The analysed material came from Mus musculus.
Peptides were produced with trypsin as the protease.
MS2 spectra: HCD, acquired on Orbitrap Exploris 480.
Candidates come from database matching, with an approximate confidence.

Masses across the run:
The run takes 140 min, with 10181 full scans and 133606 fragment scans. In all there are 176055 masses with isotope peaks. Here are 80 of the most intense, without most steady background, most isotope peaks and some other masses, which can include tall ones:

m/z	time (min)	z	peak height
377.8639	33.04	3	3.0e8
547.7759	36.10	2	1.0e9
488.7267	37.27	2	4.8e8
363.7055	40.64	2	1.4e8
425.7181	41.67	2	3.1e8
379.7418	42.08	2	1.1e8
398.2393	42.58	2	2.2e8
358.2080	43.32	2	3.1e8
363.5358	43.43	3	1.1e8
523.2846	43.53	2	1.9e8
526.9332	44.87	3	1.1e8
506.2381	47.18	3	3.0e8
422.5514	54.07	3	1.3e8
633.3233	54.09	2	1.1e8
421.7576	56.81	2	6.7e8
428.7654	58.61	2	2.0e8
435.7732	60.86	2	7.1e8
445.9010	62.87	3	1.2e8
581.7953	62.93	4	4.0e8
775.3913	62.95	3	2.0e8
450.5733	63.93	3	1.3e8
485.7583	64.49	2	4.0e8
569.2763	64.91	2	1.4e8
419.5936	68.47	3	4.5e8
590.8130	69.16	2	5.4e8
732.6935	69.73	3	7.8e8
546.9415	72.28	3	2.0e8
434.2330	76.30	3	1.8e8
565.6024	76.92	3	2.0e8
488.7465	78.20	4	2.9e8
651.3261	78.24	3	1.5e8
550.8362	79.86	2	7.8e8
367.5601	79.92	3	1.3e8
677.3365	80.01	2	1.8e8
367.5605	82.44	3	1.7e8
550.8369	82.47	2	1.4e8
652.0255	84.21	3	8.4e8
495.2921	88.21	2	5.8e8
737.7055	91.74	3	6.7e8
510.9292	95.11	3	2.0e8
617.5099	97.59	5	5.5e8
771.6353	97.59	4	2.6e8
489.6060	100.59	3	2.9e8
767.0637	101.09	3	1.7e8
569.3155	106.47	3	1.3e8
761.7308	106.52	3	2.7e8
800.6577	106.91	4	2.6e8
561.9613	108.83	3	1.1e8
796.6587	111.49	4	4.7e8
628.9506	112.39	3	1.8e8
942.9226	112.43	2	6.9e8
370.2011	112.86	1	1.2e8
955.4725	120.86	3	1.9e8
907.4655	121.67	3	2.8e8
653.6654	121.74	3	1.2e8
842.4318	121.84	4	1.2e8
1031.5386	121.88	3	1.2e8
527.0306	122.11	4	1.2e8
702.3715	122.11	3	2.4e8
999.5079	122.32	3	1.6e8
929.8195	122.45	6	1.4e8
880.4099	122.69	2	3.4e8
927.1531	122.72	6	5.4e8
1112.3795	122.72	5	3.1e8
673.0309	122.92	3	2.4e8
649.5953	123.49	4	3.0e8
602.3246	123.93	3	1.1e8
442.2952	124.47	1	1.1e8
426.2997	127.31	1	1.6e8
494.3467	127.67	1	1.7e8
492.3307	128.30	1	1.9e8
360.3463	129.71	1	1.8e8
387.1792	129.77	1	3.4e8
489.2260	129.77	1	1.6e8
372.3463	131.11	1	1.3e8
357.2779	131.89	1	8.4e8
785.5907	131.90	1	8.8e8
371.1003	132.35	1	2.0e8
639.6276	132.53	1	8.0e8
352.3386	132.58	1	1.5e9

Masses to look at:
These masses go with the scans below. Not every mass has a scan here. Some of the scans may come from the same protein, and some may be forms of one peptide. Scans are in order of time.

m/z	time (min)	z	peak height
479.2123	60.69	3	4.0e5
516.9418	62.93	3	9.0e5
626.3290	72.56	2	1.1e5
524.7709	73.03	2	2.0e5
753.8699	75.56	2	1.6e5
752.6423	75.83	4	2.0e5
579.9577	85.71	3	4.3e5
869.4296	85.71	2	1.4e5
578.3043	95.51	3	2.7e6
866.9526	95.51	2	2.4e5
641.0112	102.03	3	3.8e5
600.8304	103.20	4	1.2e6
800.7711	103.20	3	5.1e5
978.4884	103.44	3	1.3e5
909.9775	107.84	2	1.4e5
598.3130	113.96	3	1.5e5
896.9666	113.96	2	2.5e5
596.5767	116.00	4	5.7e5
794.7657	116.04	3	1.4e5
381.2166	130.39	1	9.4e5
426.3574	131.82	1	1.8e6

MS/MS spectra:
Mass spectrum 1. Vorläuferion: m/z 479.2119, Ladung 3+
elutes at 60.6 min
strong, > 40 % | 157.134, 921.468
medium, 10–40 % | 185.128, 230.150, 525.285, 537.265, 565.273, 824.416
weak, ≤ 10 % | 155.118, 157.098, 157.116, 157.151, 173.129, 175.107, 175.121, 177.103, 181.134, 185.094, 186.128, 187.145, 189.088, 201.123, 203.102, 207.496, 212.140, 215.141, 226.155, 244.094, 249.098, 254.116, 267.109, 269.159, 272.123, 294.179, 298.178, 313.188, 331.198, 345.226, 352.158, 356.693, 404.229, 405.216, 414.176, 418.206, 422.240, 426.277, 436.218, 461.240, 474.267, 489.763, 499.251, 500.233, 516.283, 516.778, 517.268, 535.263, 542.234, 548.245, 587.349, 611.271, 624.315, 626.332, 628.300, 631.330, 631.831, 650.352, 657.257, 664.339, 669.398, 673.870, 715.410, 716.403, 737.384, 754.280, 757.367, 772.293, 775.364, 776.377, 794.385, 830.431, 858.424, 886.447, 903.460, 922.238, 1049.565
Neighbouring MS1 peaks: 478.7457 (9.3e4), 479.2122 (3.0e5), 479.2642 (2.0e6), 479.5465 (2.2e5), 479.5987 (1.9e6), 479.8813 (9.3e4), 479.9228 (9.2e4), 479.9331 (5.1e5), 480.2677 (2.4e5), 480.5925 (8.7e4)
Annotated peaks: [(175.121, "y1 +R"), (418.206, "y3 +NE"), (565.273, "y4 +F"), (664.339, "y5 +V"), (267.109, "b2 +EH"), (414.176, "b3 +F"), (542.234, "b4 +Q"), (657.257, "b5 +D"), (772.293, "b6 +D"), (548.245, "y4-17"), (249.098, "b2-18"), (754.280, "b6-18")]
Candidate peptides:
- EHFQDDVFNER, probability 0.90
Protein: Nicotinamide phosphoribosyltransferase (Nampt, Q99KQ4)
Another precursor seems to contribute: ALTTKPSSLDQFK, 3+, precursor 479.26. Ions: b2 185.128, y2 294.179, y3 422.240, y4 537.265, y5 650.352, y6 737.384, y7 824.416, y8 921.468, y9 1049.565

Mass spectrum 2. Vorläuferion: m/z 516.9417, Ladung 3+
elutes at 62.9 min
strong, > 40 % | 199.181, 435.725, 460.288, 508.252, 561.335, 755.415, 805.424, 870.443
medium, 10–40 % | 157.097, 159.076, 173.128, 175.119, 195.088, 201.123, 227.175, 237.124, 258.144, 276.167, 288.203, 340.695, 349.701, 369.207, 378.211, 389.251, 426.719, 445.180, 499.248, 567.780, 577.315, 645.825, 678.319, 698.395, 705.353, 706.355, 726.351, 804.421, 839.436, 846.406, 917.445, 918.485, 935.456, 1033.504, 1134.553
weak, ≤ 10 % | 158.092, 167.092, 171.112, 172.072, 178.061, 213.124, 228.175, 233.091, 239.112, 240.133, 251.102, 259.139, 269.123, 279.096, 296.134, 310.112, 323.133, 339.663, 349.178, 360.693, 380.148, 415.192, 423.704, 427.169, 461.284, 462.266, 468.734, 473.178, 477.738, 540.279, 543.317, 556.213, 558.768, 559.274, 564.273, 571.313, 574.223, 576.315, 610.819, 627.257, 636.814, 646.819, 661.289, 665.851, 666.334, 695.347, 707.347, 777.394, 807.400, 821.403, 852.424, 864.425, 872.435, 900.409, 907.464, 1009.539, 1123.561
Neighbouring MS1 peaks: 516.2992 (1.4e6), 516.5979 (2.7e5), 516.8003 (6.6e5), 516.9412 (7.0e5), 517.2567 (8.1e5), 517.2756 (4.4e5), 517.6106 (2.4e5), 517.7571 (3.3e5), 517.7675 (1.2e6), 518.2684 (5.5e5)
Annotated peaks: [(175.119, "y1 +R"), (726.351, "y6"), (839.436, "y7 +L"), (610.819, "y11(2+)"), (201.123, "b2 +TV"), (540.279, "b5 +QPN"), (1009.539, "b10"), (158.092, "y1-17"), (665.851, "y12-18(2+)"), (666.334, "y12-17(2+)"), (173.128, "a2")]
Candidate peptides:
- TVQPNGLLGEEHVR, probability 0.90
Protein: FK506-binding protein 15 (Fkbp15, Q6P9Q6)

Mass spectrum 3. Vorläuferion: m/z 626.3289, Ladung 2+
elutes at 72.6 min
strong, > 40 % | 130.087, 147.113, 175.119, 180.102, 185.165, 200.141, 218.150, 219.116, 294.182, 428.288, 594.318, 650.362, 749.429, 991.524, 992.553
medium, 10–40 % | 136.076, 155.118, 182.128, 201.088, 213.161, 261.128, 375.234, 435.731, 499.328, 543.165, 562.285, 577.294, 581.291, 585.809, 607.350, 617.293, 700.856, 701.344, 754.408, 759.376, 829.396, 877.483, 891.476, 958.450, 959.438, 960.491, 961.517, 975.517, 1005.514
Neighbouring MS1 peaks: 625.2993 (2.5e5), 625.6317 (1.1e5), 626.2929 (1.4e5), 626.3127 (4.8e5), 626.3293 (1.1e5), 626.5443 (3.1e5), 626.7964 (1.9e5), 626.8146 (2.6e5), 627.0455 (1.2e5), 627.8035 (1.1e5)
Annotated peaks: [(175.119, "y1 +R"), (375.234, "y3 +SL"), (650.362, "y5 +FQ"), (749.429, "y6 +V"), (877.483, "y7 +Q"), (991.524, "y8 +N"), (261.128, "b2 +IM(ox)")]
Candidate peptides:
- IM(ox)NQVFQSLR, probability 0.99
Protein: FK506-binding protein 15 (Fkbp15, Q6P9Q6)
Another precursor seems to contribute: M(ox)VNHFIAEFK, 2+, precursor 626.31. Ions: y1 147.113, y2 294.182, y6 754.408, b7 829.396, y7 891.476, y8 1005.514

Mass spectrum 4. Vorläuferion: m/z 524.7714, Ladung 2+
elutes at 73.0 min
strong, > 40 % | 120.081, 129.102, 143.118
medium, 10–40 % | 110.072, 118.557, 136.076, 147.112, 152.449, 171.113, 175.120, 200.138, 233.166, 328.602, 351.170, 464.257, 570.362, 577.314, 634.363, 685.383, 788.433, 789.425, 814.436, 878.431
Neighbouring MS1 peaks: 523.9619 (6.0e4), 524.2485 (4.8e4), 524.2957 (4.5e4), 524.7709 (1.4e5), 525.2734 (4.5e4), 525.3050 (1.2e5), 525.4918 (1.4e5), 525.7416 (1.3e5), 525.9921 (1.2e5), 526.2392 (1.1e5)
Annotated peaks: [(147.112, "y1 +K"), (351.170, "y3 +GM(ox)"), (464.257, "y4 +L"), (634.363, "y6 +GL"), (878.431, "y8 +ED"), (171.113, "b2 +GL"), (129.102, "y1-18"), (570.362, "y6-64"), (814.436, "y8-64"), (143.118, "a2")]
Candidate peptides:
- GLEDGLLGM(ox)K, probability 0.99
Protein: FK506-binding protein 15 (Fkbp15, Q6P9Q6)

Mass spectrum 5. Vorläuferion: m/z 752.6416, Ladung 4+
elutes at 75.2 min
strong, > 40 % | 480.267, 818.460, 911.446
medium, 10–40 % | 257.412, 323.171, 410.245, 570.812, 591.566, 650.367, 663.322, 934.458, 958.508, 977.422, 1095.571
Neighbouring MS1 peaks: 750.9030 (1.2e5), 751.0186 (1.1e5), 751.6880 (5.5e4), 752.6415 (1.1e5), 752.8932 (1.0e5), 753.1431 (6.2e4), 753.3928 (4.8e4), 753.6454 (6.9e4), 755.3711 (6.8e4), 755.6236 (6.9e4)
Annotated peaks: [(480.267, "y4"), (650.367, "y6 +GI"), (818.460, "y8 +PA"), (570.812, "y11(2+) +PPQ"), (911.446, "b9"), (934.458, "b18(2+)"), (1095.571, "b21(2+) +PPQ"), (323.171, "internal-PPQ")]
Candidate peptides:
- KGEPAEAEVPSEIKDSSLPPQPAGIPAHR, probability 0.60
- anything else, probability 0.40
Protein: FK506-binding protein 15 (Fkbp15, Q6P9Q6), if the peptide is right

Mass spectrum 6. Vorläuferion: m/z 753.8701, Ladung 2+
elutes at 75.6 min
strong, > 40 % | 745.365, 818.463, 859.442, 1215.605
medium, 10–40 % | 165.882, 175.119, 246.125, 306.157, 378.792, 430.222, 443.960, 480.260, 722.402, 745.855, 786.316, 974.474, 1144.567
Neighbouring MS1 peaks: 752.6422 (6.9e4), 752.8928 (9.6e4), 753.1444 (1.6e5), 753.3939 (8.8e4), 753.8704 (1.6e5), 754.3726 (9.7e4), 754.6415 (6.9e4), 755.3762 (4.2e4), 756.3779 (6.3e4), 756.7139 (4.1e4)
Annotated peaks: [(175.119, "y1 +R"), (480.260, "y4 +AFS"), (859.442, "y7 +HEL"), (430.222, "y7(2+)"), (974.474, "y8 +D"), (1144.567, "y10 +GL"), (1215.605, "y11 +A"), (745.365, "precursor-17(2+)")]
Candidate peptides:
- QYAGLDHELAFSR, probability 0.99
Protein: Sigma non-opioid intracellular receptor 1 (Sigmar1, O55242)

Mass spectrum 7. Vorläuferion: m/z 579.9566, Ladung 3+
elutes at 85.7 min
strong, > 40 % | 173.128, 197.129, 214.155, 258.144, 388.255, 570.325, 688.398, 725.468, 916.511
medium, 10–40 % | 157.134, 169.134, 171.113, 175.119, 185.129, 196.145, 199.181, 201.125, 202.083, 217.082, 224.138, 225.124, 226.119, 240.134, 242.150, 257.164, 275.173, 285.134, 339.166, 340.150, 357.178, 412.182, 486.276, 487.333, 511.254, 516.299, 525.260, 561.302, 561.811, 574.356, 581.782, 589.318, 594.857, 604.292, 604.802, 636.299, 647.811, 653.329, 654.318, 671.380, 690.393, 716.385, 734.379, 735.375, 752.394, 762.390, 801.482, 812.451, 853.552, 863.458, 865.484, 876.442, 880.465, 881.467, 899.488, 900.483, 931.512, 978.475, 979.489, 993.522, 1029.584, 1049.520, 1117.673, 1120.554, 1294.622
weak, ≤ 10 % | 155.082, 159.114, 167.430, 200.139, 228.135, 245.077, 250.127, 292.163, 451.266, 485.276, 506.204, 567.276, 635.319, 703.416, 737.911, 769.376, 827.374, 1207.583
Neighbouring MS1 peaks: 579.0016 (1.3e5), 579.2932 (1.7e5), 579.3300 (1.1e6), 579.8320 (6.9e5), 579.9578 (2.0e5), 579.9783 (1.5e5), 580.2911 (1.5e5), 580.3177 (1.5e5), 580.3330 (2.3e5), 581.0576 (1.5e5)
Annotated peaks: [(175.119, "y1 +R"), (451.266, "y3 +YL"), (716.385, "y5 +HQ"), (863.458, "y6 +F"), (978.475, "y7 +D"), (1049.520, "y8 +A"), (525.260, "y8(2+)"), (1120.554, "y9 +A"), (1207.583, "y10 +S"), (604.292, "y10(2+)"), (1294.622, "y11 +S"), (647.811, "y11(2+)"), (769.376, "y14(2+) +GSV"), (201.125, "b2 +SL"), (258.144, "b3 +G"), (240.134, "b3-18"), (173.128, "a2")]
Candidate peptides:
- SLGSVSSAADFHQYLR, probability 0.99
Protein: cGMP-inhibited 3',5'-cyclic phosphodiesterase 3B (Pde3b, Q61409)

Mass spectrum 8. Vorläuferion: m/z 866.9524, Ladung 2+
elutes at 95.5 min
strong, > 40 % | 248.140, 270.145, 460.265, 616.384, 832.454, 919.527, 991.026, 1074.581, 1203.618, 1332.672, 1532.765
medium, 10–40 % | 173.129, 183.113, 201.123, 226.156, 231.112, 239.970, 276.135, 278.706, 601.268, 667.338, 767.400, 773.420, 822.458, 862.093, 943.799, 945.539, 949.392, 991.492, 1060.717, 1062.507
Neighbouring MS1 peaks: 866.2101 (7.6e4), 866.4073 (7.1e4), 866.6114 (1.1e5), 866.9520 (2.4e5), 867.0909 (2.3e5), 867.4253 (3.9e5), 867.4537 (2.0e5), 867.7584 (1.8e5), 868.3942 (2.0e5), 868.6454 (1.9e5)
Annotated peaks: [(616.384, "y5"), (832.454, "y7 +TD"), (945.539, "y8 +L"), (1074.581, "y9 +E"), (1203.618, "y10 +E"), (1332.672, "y11 +E"), (1532.765, "y13 +SL"), (201.123, "b2 +VT"), (183.113, "b2-18"), (270.145, "b3-18"), (173.129, "a2")]
Candidate peptides:
- VTSLEEELTDLRAEK, probability 0.99
Protein: FK506-binding protein 15 (Fkbp15, Q6P9Q6)

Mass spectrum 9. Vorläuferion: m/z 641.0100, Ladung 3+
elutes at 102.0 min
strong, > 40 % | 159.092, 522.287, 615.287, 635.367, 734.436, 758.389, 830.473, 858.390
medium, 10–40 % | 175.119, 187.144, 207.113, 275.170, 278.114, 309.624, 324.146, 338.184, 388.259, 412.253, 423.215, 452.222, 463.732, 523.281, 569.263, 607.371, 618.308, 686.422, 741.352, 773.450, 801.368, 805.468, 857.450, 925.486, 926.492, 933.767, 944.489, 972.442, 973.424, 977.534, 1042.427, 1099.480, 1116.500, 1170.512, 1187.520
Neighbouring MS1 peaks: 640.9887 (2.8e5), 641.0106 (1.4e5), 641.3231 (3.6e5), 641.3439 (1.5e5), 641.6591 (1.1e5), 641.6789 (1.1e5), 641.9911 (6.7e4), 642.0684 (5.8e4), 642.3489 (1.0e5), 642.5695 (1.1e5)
Annotated peaks: [(275.170, "y2 +QK"), (388.259, "y3 +L"), (686.422, "y7"), (773.450, "y8 +S"), (830.473, "y9 +G"), (977.534, "y10 +F"), (758.389, "b6"), (857.450, "b7 +V"), (944.489, "b8 +S"), (618.308, "b11(2+) +FGS"), (741.352, "b6-17"), (463.732, "b8-18(2+)"), (159.092, "imm(W)")]
Candidate peptides:
- KWSIENVSFGSGGALLQK, probability 0.90
Protein: Nicotinamide phosphoribosyltransferase (Nampt, Q99KQ4)
Another precursor seems to contribute: HWVVIVAGSNGWYNYR, 3+, precursor 640.99. Ions: y1 175.119, b2 324.146, y2 338.184, b3 423.215, y3 452.222, y4 615.287, b5 635.367, b6 734.436, y5 801.368, b7 805.468, y6 858.390, y10 1187.520

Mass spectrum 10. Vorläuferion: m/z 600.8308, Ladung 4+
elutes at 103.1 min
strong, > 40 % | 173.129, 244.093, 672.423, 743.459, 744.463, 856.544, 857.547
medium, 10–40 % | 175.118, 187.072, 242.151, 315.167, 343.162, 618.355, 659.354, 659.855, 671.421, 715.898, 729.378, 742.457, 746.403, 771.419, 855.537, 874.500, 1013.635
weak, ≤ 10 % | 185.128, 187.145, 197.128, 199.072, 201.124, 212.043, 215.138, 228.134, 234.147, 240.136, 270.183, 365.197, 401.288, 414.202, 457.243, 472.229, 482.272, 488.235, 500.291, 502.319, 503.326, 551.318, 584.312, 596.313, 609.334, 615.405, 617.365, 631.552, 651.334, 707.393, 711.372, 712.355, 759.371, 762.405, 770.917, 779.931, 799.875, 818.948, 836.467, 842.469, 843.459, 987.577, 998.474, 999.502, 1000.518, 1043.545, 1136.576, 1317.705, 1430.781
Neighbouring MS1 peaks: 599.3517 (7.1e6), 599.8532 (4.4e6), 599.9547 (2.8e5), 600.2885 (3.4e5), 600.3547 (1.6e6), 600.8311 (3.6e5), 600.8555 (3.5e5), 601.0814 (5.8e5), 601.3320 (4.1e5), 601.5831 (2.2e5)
Annotated peaks: [(175.118, "y1 +R"), (401.288, "y3 +LL"), (617.365, "y5 +TD"), (746.403, "y6 +E"), (874.500, "y7 +K"), (987.577, "y8 +L"), (551.318, "y9(2+) +N"), (1317.705, "y11 +TD"), (659.354, "y11(2+)"), (1430.781, "y12 +L"), (715.898, "y12(2+)"), (779.931, "y13(2+) +Q"), (836.467, "y14(2+) +L"), (488.235, "b4"), (729.378, "b6 +LQ"), (365.197, "b6(2+)"), (842.469, "b7 +L"), (1000.518, "b17(2+)"), (707.393, "y12-17(2+)"), (770.917, "y13-18(2+)"), (771.419, "y13-17(2+)"), (240.136, "b2-18"), (711.372, "b6-18"), (712.355, "b6-17"), (584.312, "b10-17(2+)"), (818.948, "b14-18(2+)"), (659.855, "y11(2+) M+1")]
Candidate peptides:
- KETELQLQLTDNLKETDLLR, probability 0.99
Protein: FK506-binding protein 15 (Fkbp15, Q6P9Q6)
Another precursor seems to contribute: DAGVIAGLNVLR, 2+, precursor 599.35. Ions: b2 187.072, b3 244.093, b4 343.162, y6 671.421, y7 742.457, y8 855.537

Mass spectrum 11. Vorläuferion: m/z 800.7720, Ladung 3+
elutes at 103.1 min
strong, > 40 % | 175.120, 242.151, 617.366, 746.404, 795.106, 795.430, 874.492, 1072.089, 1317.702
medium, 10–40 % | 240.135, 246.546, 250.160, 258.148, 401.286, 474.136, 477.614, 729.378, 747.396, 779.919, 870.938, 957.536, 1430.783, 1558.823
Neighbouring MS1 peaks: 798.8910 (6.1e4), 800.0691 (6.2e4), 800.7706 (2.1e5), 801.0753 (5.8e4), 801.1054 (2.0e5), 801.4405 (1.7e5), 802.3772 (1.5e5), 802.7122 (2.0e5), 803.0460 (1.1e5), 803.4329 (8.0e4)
The same neutral mass as scan 10, in a different charge state and at about the same time. The peaks in common include that scan's y1, y3, y5, y6, y7, y11, y12 and y13(2+).
Annotated peaks: [(175.120, "y1 +R"), (401.286, "y3 +LL"), (617.366, "y5 +TD"), (746.404, "y6 +E"), (874.492, "y7 +K"), (1317.702, "y11"), (1430.783, "y12 +L"), (1558.823, "y13 +Q"), (779.919, "y13(2+)"), (1072.089, "y18(2+)"), (258.148, "b2 +KE"), (729.378, "b6"), (240.135, "b2-18"), (795.106, "precursor-17(3+)"), (242.151, "internal-LQ")]
Candidate peptides:
- KETELQLQLTDNLKETDLLR, probability 0.99
Protein: FK506-binding protein 15 (Fkbp15, Q6P9Q6)

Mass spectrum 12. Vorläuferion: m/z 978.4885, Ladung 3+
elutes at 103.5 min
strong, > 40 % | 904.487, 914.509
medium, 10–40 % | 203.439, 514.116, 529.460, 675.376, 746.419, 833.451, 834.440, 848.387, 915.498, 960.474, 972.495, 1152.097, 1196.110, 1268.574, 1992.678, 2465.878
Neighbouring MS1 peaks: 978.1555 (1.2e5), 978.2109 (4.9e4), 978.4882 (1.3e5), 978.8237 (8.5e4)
Annotated peaks: [(675.376, "y7"), (746.419, "y8 +A"), (833.451, "y9 +S"), (904.487, "y10 +A"), (1152.097, "y23(2+)")]
Candidate peptides:
- QAEDVSSSGPRETLLDTELASAAAGTSLR isolated at M+1, probability 0.60
- anything else, probability 0.40
Protein: FK506-binding protein 15 (Fkbp15, Q6P9Q6), if the peptide is right

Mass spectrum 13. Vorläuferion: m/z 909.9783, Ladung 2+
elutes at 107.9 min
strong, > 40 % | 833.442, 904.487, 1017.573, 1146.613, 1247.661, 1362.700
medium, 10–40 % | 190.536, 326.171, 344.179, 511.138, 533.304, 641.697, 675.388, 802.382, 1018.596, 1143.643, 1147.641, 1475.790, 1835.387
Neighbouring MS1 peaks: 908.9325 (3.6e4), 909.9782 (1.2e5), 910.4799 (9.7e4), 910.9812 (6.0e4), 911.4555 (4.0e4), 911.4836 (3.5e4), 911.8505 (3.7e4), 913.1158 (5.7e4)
Annotated peaks: [(533.304, "y5"), (675.388, "y7 +AA"), (833.442, "y9 +SA"), (904.487, "y10 +A"), (1017.573, "y11 +L"), (1146.613, "y12 +E"), (1247.661, "y13 +T"), (1362.700, "y14 +D"), (1475.790, "y15 +L"), (344.179, "b3 +ETL"), (802.382, "b7"), (326.171, "b3-18")]
Candidate peptides:
- ETLLDTELASAAAGTSLR, probability 0.99
Protein: FK506-binding protein 15 (Fkbp15, Q6P9Q6)

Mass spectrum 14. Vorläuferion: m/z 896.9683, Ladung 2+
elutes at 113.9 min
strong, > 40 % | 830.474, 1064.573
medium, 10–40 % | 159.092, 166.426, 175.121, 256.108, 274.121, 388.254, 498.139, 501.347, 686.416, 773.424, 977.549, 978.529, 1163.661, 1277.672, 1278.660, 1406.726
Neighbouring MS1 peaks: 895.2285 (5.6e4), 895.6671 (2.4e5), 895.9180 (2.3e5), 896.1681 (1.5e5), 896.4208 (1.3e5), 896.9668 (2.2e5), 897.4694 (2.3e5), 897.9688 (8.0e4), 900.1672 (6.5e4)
Relative to scan 9, the neutral mass is about 128.09 Da lighter. Shared peaks include scan 9's y3, y7, y9 and y10.
Annotated peaks: [(388.254, "y3 +LQK"), (501.347, "y4 +L"), (686.416, "y7 +GGA"), (830.474, "y9 +GS"), (977.549, "y10 +F"), (1064.573, "y11 +S"), (1163.661, "y12 +V"), (1277.672, "y13 +N"), (1406.726, "y14 +E"), (274.121, "b2 +WS"), (256.108, "b2-18"), (159.092, "imm(W)")]
Candidate peptides:
- WSIENVSFGSGGALLQK, probability 0.99
Protein: Nicotinamide phosphoribosyltransferase (Nampt, Q99KQ4)

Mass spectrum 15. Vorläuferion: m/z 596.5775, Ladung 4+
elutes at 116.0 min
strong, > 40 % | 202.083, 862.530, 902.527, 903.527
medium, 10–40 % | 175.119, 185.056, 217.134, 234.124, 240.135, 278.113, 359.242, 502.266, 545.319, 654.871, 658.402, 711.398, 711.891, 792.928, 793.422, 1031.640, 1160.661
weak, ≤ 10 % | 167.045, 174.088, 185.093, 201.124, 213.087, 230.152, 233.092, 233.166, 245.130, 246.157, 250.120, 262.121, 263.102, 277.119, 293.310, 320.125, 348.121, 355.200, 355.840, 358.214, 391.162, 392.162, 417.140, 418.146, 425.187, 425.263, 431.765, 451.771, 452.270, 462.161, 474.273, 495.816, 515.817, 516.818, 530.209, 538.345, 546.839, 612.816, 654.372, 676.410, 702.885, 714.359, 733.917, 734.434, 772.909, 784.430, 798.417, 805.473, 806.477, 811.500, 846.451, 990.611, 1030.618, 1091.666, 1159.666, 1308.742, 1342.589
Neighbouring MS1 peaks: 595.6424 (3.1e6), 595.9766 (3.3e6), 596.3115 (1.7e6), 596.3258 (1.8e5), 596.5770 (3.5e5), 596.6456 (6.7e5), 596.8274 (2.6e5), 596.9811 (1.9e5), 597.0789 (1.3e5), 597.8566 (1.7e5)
Annotated peaks: [(175.119, "y1 +R"), (425.263, "y3 +LH"), (538.345, "y4 +I"), (862.530, "y7 +PNI"), (431.765, "y7(2+)"), (990.611, "y8 +K"), (495.816, "y8(2+)"), (1091.666, "y9 +T"), (676.410, "y11(2+) +FL"), (733.917, "y12(2+) +D"), (185.093, "b2 +SP"), (355.200, "b4 +IG"), (502.266, "b5 +F"), (714.359, "b7 +PD"), (474.273, "a5")]
Candidate peptides:
- SPIGFPDTTDFLTKPNIILHR isolated at M+1, probability 0.99
Protein: cGMP-inhibited 3',5'-cyclic phosphodiesterase 3B (Pde3b, Q61409)

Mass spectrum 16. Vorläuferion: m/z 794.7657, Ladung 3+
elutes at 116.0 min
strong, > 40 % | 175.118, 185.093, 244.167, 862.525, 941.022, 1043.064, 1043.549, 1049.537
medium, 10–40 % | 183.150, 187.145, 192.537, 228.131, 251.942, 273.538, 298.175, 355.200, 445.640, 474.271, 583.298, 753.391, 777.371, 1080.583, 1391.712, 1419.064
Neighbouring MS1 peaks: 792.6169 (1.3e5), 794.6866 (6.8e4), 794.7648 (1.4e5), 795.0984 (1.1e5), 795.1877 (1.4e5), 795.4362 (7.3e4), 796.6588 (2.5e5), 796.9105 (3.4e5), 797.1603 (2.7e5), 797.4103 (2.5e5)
Annotated peaks: [(175.118, "y1 +R"), (862.525, "y7"), (941.022, "y16(2+)"), (1043.064, "y18(2+) +GF"), (185.093, "b2 +SP"), (298.175, "b3 +I"), (355.200, "b4 +G")]
Candidate peptides:
- SPIGFPDTTDFLTKPNIILHR, probability 0.90
Protein: cGMP-inhibited 3',5'-cyclic phosphodiesterase 3B (Pde3b, Q61409)

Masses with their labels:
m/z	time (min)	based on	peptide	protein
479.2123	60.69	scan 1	EHFQDDVFNER	Nampt
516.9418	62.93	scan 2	TVQPNGLLGEEHVR	Fkbp15
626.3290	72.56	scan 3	IM(ox)NQVFQSLR	Fkbp15
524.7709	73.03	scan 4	GLEDGLLGM(ox)K	Fkbp15
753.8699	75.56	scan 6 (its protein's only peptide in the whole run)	QYAGLDHELAFSR	Sigmar1 (rests on one peptide)
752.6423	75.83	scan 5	KGEPAEAEVPSEIKDSSLPPQPAGIPAHR (uncertain)	Fkbp15, if the peptide is right
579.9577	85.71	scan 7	SLGSVSSAADFHQYLR	Pde3b
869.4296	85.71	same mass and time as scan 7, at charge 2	SLGSVSSAADFHQYLR	Pde3b
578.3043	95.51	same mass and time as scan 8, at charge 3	VTSLEEELTDLRAEK	Fkbp15
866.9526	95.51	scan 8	VTSLEEELTDLRAEK	Fkbp15
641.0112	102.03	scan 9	KWSIENVSFGSGGALLQK	Nampt
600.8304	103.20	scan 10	KETELQLQLTDNLKETDLLR	Fkbp15
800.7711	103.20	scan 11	KETELQLQLTDNLKETDLLR	Fkbp15
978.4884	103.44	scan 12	QAEDVSSSGPRETLLDTELASAAAGTSLR isolated at M+1 (uncertain)	Fkbp15, if the peptide is right
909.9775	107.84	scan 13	ETLLDTELASAAAGTSLR	Fkbp15
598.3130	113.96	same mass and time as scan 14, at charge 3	WSIENVSFGSGGALLQK	Nampt
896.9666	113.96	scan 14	WSIENVSFGSGGALLQK	Nampt
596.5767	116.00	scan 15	SPIGFPDTTDFLTKPNIILHR isolated at M+1	Pde3b
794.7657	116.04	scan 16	SPIGFPDTTDFLTKPNIILHR	Pde3b
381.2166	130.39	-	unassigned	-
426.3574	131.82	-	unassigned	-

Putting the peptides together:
- Scans 1, 9 and 14: 3 peptides of Nicotinamide phosphoribosyltransferase (Nampt, Q99KQ4). These scans cover residues 89-99 and 372-389 of its 491 residues.
- Scans 2, 3, 4, 8, 10, 11 and 13: 6 peptides of FK506-binding protein 15 (Fkbp15, Q6P9Q6). These scans cover residues 239-248, 663-682, 720-734, 886-895, 1062-1075 and 1131-1148 of its 1216 residues. Scans 5 and 12 may belong here too.
- Scans 7, 15 and 16: 2 peptides of cGMP-inhibited 3',5'-cyclic phosphodiesterase 3B (Pde3b, Q61409). These scans cover residues 512-548 of its 1100 residues.